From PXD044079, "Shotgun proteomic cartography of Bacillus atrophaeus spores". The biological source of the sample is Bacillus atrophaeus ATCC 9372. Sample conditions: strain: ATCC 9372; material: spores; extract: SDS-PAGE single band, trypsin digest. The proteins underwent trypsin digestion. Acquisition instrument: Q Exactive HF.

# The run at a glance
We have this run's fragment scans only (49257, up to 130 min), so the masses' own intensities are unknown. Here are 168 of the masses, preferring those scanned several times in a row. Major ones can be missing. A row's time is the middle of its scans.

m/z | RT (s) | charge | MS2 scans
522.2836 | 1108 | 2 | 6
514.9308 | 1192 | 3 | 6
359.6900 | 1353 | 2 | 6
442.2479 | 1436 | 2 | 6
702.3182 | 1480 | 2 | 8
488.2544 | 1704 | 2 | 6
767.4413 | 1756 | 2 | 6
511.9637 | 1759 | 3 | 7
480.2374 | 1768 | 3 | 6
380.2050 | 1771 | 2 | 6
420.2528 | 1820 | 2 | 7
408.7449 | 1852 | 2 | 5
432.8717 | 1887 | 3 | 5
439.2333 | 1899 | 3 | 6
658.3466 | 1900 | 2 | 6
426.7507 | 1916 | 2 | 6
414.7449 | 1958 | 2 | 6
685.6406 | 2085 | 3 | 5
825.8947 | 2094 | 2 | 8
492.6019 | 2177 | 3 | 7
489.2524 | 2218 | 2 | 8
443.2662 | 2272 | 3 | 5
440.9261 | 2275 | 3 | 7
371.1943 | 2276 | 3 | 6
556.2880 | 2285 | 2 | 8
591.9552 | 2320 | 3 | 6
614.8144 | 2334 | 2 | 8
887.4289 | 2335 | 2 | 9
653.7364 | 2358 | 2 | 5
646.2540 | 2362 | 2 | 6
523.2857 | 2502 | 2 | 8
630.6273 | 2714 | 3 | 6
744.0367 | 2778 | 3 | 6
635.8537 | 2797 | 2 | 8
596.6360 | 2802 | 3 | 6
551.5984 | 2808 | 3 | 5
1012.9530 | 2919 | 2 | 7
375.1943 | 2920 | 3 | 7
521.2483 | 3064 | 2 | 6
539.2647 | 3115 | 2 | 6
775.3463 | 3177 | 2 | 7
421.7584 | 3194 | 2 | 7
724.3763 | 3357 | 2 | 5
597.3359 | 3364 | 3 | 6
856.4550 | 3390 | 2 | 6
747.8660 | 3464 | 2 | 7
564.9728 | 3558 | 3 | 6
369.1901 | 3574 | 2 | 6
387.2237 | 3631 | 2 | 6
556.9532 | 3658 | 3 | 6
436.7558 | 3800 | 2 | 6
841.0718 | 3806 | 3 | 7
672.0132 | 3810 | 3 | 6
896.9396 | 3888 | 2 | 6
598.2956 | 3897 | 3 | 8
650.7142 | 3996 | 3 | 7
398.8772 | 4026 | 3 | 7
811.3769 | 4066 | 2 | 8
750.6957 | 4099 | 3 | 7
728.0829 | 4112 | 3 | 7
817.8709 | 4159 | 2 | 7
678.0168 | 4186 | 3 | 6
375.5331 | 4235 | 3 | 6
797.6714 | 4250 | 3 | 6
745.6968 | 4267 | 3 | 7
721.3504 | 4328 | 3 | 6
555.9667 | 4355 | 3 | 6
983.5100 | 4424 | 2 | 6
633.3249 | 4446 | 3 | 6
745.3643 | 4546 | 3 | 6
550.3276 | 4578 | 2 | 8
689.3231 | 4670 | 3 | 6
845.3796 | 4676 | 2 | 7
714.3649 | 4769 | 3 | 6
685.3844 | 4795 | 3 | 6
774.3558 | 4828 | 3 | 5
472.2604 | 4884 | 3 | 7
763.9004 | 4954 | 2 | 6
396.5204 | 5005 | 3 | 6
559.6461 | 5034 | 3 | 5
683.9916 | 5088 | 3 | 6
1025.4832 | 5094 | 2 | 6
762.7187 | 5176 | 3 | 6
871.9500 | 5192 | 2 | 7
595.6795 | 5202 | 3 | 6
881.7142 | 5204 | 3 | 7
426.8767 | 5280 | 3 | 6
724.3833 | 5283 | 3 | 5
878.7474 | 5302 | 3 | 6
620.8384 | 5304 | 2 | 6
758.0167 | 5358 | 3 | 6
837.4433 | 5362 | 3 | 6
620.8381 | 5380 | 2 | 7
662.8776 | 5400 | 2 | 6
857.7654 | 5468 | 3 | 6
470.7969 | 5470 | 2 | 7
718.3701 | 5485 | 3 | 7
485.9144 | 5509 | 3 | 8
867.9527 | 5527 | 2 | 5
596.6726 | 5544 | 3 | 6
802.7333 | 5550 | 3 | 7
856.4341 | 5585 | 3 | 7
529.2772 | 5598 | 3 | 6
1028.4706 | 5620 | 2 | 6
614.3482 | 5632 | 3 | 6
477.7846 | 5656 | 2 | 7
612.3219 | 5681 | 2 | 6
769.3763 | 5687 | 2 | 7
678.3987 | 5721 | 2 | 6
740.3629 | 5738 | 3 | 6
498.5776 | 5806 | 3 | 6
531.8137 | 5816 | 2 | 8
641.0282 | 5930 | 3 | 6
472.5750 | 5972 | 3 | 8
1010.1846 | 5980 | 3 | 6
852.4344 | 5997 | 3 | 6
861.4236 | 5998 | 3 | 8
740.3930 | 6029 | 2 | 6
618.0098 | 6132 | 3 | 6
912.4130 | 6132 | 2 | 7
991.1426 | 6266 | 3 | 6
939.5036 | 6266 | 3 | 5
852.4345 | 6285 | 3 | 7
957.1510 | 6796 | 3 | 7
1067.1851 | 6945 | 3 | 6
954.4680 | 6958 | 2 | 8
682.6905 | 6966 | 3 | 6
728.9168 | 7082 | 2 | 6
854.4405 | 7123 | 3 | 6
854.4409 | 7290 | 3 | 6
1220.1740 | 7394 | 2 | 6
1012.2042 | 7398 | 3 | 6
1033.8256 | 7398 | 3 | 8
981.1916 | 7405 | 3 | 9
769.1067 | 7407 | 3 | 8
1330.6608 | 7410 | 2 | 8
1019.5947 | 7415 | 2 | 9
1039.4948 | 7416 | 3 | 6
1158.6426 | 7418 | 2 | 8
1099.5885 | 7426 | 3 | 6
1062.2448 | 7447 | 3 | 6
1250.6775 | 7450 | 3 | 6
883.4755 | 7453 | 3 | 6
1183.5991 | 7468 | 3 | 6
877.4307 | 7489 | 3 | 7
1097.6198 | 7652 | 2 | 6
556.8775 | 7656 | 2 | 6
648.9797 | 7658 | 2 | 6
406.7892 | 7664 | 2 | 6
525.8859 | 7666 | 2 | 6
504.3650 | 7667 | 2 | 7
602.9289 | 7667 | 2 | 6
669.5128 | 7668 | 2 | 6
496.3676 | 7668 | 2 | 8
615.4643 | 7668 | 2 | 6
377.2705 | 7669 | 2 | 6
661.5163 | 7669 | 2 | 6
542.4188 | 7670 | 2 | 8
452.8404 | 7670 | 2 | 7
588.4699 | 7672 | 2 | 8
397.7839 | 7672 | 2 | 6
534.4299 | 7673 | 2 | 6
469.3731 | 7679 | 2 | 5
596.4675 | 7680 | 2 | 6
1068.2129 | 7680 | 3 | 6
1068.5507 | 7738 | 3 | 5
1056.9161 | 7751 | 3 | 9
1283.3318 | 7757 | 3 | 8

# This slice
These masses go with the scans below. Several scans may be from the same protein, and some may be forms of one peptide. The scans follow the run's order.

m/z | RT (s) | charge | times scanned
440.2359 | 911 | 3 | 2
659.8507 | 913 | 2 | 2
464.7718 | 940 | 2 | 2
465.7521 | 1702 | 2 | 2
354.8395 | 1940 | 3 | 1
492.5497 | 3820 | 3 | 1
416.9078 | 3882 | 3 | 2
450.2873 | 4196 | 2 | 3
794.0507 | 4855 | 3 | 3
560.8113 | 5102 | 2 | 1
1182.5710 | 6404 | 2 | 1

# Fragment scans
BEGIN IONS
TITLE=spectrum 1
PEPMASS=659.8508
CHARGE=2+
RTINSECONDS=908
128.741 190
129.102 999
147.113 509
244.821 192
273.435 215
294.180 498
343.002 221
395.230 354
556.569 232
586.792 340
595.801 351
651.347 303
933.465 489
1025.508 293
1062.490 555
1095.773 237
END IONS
Assignments: y1 +K 147.113, y2 +F 294.180, y3 +T 395.230, y7 933.465, y8 +E 1062.490, y9++ +K 595.801, b8 1025.508, b9++ +F 586.792, y1-H2O 129.102, prec-NH3++ 651.347
Best hit: KKEHC[Carbamidomethyl]QLTFK
Match probability: 99%
Protein: L-lysine N6-monooxygenase MbtG (BATR1942_02540, A0ABM5LUN7)

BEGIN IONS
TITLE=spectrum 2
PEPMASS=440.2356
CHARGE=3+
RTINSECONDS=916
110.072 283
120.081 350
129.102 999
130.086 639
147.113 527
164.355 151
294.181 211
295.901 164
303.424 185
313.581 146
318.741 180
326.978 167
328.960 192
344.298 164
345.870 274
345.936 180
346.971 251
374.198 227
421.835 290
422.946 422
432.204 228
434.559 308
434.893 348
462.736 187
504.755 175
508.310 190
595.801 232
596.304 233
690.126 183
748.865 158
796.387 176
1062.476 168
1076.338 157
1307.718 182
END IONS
The same neutral mass as scan 1, in a different charge state and at about the same time. The peaks in common include that scan's y1, y2 and y9++.
Assignments: y1 +K 147.113, y2 +F 294.181, y4 +LT 508.310, y6 +C[Carbamidomethyl]Q 796.387, y9++ +KEH 595.801, b2++ +KK 129.102, b7++ 462.736, y1-NH3 130.086, b8-NH3++ 504.755, prec-NH3+++ 434.559, immonium H 110.072, immonium F 120.081, prec-NH3+++ M+1 434.893, y9++ M+1 596.304
Best hit: KKEHC[Carbamidomethyl]QLTFK
Match probability: 99%
Protein: L-lysine N6-monooxygenase MbtG (BATR1942_02540, A0ABM5LUN7)

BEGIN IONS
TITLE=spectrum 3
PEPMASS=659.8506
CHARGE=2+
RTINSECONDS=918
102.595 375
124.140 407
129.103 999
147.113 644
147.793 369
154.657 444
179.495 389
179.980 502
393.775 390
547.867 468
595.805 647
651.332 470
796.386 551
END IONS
Same neutral mass as scan 2, in a different charge state and at about the same time. The peaks in common include scan 2's y1, y6 and y9++.
Assignments: y1 +K 147.113, y6 796.386, y9++ +KEH 595.805, y1-H2O 129.103, prec-NH3++ 651.332
Best hit: KKEHC[Carbamidomethyl]QLTFK
Match probability: 90%
Protein: L-lysine N6-monooxygenase MbtG (BATR1942_02540, A0ABM5LUN7)

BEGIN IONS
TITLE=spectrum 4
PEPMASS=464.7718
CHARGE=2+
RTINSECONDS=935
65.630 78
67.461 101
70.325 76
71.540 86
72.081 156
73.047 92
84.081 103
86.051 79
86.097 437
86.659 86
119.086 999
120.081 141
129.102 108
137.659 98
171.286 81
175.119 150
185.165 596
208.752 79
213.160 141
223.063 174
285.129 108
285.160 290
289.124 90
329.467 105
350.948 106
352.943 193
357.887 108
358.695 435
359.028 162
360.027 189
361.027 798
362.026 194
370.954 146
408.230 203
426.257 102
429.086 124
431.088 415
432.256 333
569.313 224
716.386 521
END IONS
Assignments: y1 +R 175.119, y3 +KE 432.256, y4 +H 569.313, y4++ 285.160, y5 +F 716.386, y5++ 358.695, y6++ +V 408.230, b2 +LV 213.160, a2 185.165, immonium V 72.081, immonium K-NH3 84.081, immonium L/I 86.097, immonium F 120.081
Best hit: LVFHKER
Match probability: 99%
Protein: L-lysine N6-monooxygenase MbtG (BATR1942_02540, A0ABM5LUN7)

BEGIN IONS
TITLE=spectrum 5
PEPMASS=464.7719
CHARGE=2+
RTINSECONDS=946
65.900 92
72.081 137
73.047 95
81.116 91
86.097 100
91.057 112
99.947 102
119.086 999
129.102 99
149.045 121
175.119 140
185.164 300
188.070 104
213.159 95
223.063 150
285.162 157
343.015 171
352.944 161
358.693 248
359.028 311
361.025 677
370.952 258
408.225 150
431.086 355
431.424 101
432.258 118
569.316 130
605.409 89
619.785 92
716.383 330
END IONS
Same precursor as scan 4 and at about the same time. The peaks in common include that scan's b2, y1, y3, y4, y4++, y5, y5++ and y6++.
Assignments: y1 +R 175.119, y3 +KE 432.258, y4 +H 569.316, y4++ 285.162, y5 +F 716.383, y5++ 358.693, y6++ +V 408.225, b2 +LV 213.159, a2 185.164, immonium V 72.081, immonium L/I 86.097
Best hit: LVFHKER
Match probability: 99%
Protein: L-lysine N6-monooxygenase MbtG (BATR1942_02540, A0ABM5LUN7)

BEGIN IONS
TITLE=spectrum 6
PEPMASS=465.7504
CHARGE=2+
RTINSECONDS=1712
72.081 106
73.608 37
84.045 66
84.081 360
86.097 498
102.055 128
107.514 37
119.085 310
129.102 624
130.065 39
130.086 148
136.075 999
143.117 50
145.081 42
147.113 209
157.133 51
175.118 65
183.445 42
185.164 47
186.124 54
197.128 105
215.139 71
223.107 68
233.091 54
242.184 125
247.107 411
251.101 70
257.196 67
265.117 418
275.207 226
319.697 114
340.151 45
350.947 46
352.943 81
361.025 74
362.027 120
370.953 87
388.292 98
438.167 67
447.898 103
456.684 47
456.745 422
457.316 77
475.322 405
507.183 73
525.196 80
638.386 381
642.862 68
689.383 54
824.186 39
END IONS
Assignments: y1 +K 147.113, y2 +K 275.207, y3 +L 388.292, y4 +S 475.322, y5 +Y 638.386, y5++ 319.697, y1-H2O 129.102, y1-NH3 130.086, y2-H2O 257.196, y4-H2O 457.316, b3-H2O 438.167, b4-H2O 525.196, a1 102.055, a2 265.117, prec-H2O++ 456.745, internal YS-CO 223.107, internal YS-H2O 233.091, internal LK 242.184, internal YS 251.101, immonium E-H2O 84.045, immonium K-NH3 84.081, immonium L/I 86.097, immonium Y 136.075
Best hit: EYYSLKK
Match probability: 99%
Protein: L-lysine N6-monooxygenase MbtG (BATR1942_02540, A0ABM5LUN7)

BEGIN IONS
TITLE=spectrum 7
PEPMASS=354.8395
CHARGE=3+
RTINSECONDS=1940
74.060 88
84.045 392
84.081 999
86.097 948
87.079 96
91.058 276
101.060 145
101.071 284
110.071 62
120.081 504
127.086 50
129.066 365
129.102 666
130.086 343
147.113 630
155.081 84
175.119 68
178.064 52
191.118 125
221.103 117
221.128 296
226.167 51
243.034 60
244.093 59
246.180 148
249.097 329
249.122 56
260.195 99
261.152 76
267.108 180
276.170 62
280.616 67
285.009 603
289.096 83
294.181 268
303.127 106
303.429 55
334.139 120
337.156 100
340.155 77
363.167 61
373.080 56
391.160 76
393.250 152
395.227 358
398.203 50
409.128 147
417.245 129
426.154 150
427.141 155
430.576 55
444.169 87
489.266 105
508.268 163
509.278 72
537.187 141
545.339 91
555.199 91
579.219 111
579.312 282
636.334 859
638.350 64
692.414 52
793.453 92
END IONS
Relative to scan 1, this peptide measures about 256.19 Da lighter. Recurring here: that scan's y1, y2 and y3.
Assignments: y1 +K 147.113, y1++ 74.060, y2 +F 294.181, y3 +T 395.227, b2 +EH 267.108, b3 +C[Carbamidomethyl] 427.141, b4 +Q 555.199, y1-H2O 129.102, y1-NH3 130.086, y2-H2O 276.170, b2-H2O 249.097, b3-H2O 409.128, b4-H2O 537.187, internal HC[Carbamidomethyl]Q 426.154, immonium E-H2O 84.045, immonium K-NH3 84.081, immonium L/I 86.097, immonium Q 101.071, immonium H 110.071, immonium F 120.081
Best hit: EHC[Carbamidomethyl]QLTFK
Match probability: 99%
Protein: L-lysine N6-monooxygenase MbtG (BATR1942_02540, A0ABM5LUN7)

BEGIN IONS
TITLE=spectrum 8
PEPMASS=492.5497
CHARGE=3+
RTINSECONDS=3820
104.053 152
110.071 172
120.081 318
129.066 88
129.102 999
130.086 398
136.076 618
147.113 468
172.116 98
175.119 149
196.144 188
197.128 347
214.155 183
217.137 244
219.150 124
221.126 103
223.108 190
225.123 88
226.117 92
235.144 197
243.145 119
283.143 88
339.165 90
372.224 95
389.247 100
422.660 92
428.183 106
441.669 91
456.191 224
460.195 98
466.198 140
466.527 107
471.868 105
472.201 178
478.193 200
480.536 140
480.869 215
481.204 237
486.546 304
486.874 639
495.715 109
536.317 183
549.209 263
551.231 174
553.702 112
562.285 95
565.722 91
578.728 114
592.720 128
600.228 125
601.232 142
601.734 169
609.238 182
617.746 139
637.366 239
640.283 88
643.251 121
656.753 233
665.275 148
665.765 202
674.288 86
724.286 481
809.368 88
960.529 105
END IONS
Assignments: y1 +K 147.113, y8++ 495.715, y10++ +DE 617.746, y11++ +L 674.288, y1-H2O 129.102, y1-NH3 130.086, y6-H2O 724.286, y9-H2O++ 551.231, y10-NH3++ 609.238, y11-H2O++ 665.275, y11-NH3++ 665.765, b2-NH3 225.123, b3-H2O 339.165, a2 214.155, prec-H2O+++ 486.546, prec-NH3+++ 486.874, immonium F 120.081
Best hit: QLDETFQVDSQK, carrying a calcium ion in place of two protons (+37.947 Da) at an undetermined site
Match probability: 40%
Protein: L-lysine N6-monooxygenase MbtG (BATR1942_02540, A0ABM5LUN7), if the peptide is right

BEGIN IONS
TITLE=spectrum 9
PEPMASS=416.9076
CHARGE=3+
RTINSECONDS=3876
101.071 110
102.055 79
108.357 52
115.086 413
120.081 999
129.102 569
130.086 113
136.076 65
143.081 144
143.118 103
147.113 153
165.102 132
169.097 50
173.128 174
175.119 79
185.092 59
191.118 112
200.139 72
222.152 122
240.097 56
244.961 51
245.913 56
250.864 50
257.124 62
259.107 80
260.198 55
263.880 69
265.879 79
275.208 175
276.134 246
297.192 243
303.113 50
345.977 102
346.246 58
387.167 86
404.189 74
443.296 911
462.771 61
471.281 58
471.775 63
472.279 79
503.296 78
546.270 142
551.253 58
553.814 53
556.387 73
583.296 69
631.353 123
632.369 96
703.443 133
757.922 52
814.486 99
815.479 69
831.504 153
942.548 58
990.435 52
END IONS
Assignments: y1 +K 147.113, y2 +K 275.208, y3 +A 346.246, y4 +P 443.296, y4++ 222.152, y5 +L 556.387, y6 +F 703.443, y7 +Q 831.504, y9++ +FQ 553.814, b2 +AA 143.081, b5 +FQQ 546.270, y1-H2O 129.102, y1-NH3 130.086, y7-NH3 814.486, y8-NH3 942.548, y8-NH3++ 471.775, a2 115.086, internal PA 169.097, internal AK 200.139, internal QQ 257.124, internal FQ 276.134, internal PAK 297.192, internal FQQ 404.189, immonium Q 101.071, immonium F 120.081
Best hit: AAFQQFLPAKK
Match probability: 99%
Protein: L-lysine N6-monooxygenase MbtG (BATR1942_02540, A0ABM5LUN7)

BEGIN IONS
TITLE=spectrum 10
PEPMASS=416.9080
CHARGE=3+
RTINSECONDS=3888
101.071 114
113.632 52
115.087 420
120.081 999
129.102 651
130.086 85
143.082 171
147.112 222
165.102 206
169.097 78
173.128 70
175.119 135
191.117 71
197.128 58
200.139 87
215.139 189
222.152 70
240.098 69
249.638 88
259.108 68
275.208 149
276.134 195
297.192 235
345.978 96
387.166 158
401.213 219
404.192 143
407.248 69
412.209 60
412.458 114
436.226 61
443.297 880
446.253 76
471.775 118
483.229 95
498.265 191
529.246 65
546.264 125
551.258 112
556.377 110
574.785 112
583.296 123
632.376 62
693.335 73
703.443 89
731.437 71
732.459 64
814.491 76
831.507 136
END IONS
The same precursor as scan 9 and at about the same time. Shared peaks include scan 9's b5, y1, y2, y4, y4++, y5, y6 and y7.
Assignments: y1 +K 147.112, y2 +K 275.208, y4 +PA 443.297, y4++ 222.152, y5 +L 556.377, y6 +F 703.443, y7 +Q 831.507, b2 +AA 143.082, b5 +FQQ 546.264, b6 +F 693.335, y1-H2O 129.102, y1-NH3 130.086, y7-NH3 814.491, y8-NH3++ 471.775, b5-NH3 529.246, a2 115.087, internal PA 169.097, internal AK 200.139, internal FQ 276.134, internal PAK 297.192, internal FQQ 404.192, internal FQQF 551.258, immonium Q 101.071, immonium F 120.081
Best hit: AAFQQFLPAKK
Match probability: 99%
Protein: L-lysine N6-monooxygenase MbtG (BATR1942_02540, A0ABM5LUN7)

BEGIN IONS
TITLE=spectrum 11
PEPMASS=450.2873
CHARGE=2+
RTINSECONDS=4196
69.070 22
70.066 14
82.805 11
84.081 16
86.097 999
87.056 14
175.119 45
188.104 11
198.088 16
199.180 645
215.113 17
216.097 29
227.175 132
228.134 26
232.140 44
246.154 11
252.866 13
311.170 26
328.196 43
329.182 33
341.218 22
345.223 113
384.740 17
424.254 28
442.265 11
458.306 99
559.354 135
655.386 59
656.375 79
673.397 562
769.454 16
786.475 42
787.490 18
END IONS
Assignments: y1 +R 175.119, y2 +G 232.140, y3 +L 345.223, y4 +I 458.306, y5 +T 559.354, y6 +N 673.397, y7 +I 786.475, b2 +II 227.175, b3 +N 341.218, b4 +T 442.265, y2-NH3 215.113, y3-NH3 328.196, y6-H2O 655.386, y6-NH3 656.375, y7-NH3 769.454, y7-H2O++ 384.740, b4-H2O 424.254, a2 199.180, internal NT-CO 188.104, internal NT-H2O 198.088, internal NT 216.097, internal IN 228.134, internal INT-H2O 311.170, internal INT 329.182, immonium L/I 86.097, immonium N 87.056
Best hit: IINTILGR
Match probability: 99%
Protein: L-lysine N6-monooxygenase MbtG (BATR1942_02540, A0ABM5LUN7)

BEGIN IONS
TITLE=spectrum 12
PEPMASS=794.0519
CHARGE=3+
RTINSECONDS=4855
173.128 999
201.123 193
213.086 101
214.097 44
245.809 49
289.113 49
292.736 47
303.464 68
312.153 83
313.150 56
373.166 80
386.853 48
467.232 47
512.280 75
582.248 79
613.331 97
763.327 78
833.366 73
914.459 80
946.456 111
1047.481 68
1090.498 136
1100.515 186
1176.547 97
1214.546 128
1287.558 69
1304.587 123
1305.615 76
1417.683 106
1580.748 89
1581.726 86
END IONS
Assignments: y4 512.280, y5 +T 613.331, y10 1176.547, y11 +Q 1304.587, y12 +I 1417.683, y13 +Y 1580.748, y16++ +PDV 946.456, y20++ 1090.498, b2 +SI 201.123, y11-NH3 1287.558, y16-CH4SO++ 914.459, a2 173.128, internal PD 213.086, internal SGGS 289.113, internal PDV 312.153
Best hit: SISGGSPDVYIQSM[Oxidation]SELTHVEK
Match probability: 90%
Protein: L-lysine N6-monooxygenase MbtG (BATR1942_02540, A0ABM5LUN7)

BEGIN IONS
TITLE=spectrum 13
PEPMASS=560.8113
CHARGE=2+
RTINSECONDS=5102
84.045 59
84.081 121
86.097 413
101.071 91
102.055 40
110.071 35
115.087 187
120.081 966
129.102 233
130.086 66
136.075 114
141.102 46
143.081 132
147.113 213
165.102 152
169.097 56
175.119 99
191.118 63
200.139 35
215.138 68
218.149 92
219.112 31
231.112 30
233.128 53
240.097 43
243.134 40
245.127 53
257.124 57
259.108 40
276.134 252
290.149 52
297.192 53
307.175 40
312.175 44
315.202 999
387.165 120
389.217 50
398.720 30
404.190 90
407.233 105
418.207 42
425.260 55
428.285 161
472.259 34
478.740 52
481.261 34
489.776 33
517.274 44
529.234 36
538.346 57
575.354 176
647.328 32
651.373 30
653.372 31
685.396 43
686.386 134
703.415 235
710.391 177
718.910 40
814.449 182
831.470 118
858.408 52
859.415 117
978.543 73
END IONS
Relative to scan 9, this peptide measures about 128.09 Da lighter. The peaks in common include scan 9's b2 and y1. Shifted by that mass: that scan's y3 to 218.149 (y2 here), y4 to 315.202 (y3 here), y5 to 428.285 (y4 here), y6 to 575.354 (y5 here), y7 to 703.415 (y6 here).
Assignments: y1 +K 147.113, y2 +A 218.149, y3 +P 315.202, y4 +L 428.285, y5 +F 575.354, y6 +Q 703.415, y7 +Q 831.470, y8 +F 978.543, y8++ 489.776, b2 +AA 143.081, b3 +F 290.149, b4 +Q 418.207, y1-H2O 129.102, y1-NH3 130.086, y2-H2O 200.139, y3-H2O 297.192, y6-NH3 686.386, y7-NH3 814.449, y8-NH3++ 481.261, b5-NH3 529.234, a2 115.087, internal PA-CO 141.102, internal PA 169.097, internal AF-CO 191.118, internal AF 219.112, internal QQ 257.124, internal FQ 276.134, internal QFL 389.217, internal FQQ 404.190, internal QQFL 517.274, immonium Q-NH3 84.045, immonium K-NH3 84.081, immonium L/I 86.097, immonium Q 101.071, immonium F 120.081
Best hit: AAFQQFLPAK
Match probability: 99%
Protein: L-lysine N6-monooxygenase MbtG (BATR1942_02540, A0ABM5LUN7)

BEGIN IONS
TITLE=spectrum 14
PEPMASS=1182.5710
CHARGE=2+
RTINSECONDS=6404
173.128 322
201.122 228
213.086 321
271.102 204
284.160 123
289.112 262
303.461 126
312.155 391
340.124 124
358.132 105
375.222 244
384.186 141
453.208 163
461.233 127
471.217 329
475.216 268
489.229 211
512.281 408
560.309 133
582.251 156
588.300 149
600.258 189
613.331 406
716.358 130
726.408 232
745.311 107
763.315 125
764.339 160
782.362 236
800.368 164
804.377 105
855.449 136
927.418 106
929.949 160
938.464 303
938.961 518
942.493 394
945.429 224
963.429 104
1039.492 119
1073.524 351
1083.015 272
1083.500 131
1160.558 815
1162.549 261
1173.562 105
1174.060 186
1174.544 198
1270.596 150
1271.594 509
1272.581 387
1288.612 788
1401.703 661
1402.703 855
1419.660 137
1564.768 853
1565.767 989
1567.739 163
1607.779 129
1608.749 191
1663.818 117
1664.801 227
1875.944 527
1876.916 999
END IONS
Compared with scan 12, the neutral mass is about 16.01 Da lighter. Shared peaks include scan 12's b2, y4 and y5. Moved by the same mass, divided by the ion's charge: that scan's y10 to 1160.558, y12 to 1401.703, y13 to 1564.768, y16++ to 938.464.
Assignments: y3 +VEK 375.222, y4 +H 512.281, y5 +T 613.331, y6 +L 726.408, y7 +E 855.449, y8 +S 942.493, y9 +M 1073.524, y10 +S 1160.558, y11 +Q 1288.612, y12 +I 1401.703, y13 +Y 1564.768, y14 +V 1663.818, y16 +PD 1875.944, y16++ 938.464, b2 +SI 201.122, b6 489.229, b9 +PDV 800.368, b10 +Y 963.429, y11-H2O 1270.596, y11-NH3 1271.594, y16-NH3++ 929.949, b5-H2O 384.186, b6-H2O 471.217, b9-H2O 782.362, b10-H2O 945.429, a2 173.128, a6 461.233, prec-H2O++ 1173.562, prec-NH3++ 1174.060, internal PD 213.086, internal SGGS 289.112, internal PDV 312.155, internal PDVY 475.216, internal PDVYI 588.300, internal PDVYIQ 716.358, y16++ M+1 938.961, y12 M+1 1402.703, y13 M+1 1565.767
Best hit: SISGGSPDVYIQSMSELTHVEK
Match probability: 99%
Protein: L-lysine N6-monooxygenase MbtG (BATR1942_02540, A0ABM5LUN7)

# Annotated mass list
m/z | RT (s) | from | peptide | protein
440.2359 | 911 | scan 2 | KKEHC[Carbamidomethyl]QLTFK | L-lysine N6-monooxygenase MbtG (A0ABM5LUN7)
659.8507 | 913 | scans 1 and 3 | KKEHC[Carbamidomethyl]QLTFK | L-lysine N6-monooxygenase MbtG (A0ABM5LUN7)
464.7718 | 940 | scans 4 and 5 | LVFHKER | L-lysine N6-monooxygenase MbtG (A0ABM5LUN7)
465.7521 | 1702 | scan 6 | EYYSLKK | L-lysine N6-monooxygenase MbtG (A0ABM5LUN7)
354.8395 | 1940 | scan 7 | EHC[Carbamidomethyl]QLTFK | L-lysine N6-monooxygenase MbtG (A0ABM5LUN7)
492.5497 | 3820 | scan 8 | QLDETFQVDSQK and a calcium ion in place of two protons (+37.947 Da), position not fixed by the fragments (only a guess) | L-lysine N6-monooxygenase MbtG (A0ABM5LUN7), if the peptide is right
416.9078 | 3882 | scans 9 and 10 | AAFQQFLPAKK | L-lysine N6-monooxygenase MbtG (A0ABM5LUN7)
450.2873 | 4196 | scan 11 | IINTILGR | L-lysine N6-monooxygenase MbtG (A0ABM5LUN7)
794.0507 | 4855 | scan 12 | SISGGSPDVYIQSM[Oxidation]SELTHVEK | L-lysine N6-monooxygenase MbtG (A0ABM5LUN7)
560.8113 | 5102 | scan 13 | AAFQQFLPAK | L-lysine N6-monooxygenase MbtG (A0ABM5LUN7)
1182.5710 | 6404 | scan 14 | SISGGSPDVYIQSMSELTHVEK | L-lysine N6-monooxygenase MbtG (A0ABM5LUN7)

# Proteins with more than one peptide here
- Scans 1, 2, 3, 4, 5, 6, 7, 9, 10, 11, 12, 13 and 14: 8 peptides of L-lysine N6-monooxygenase MbtG (BATR1942_02540, A0ABM5LUN7). These scans cover residues 282-313, 365-371, 402-416 and 418-428 of its 429 residues. Scan 8 may belong here too.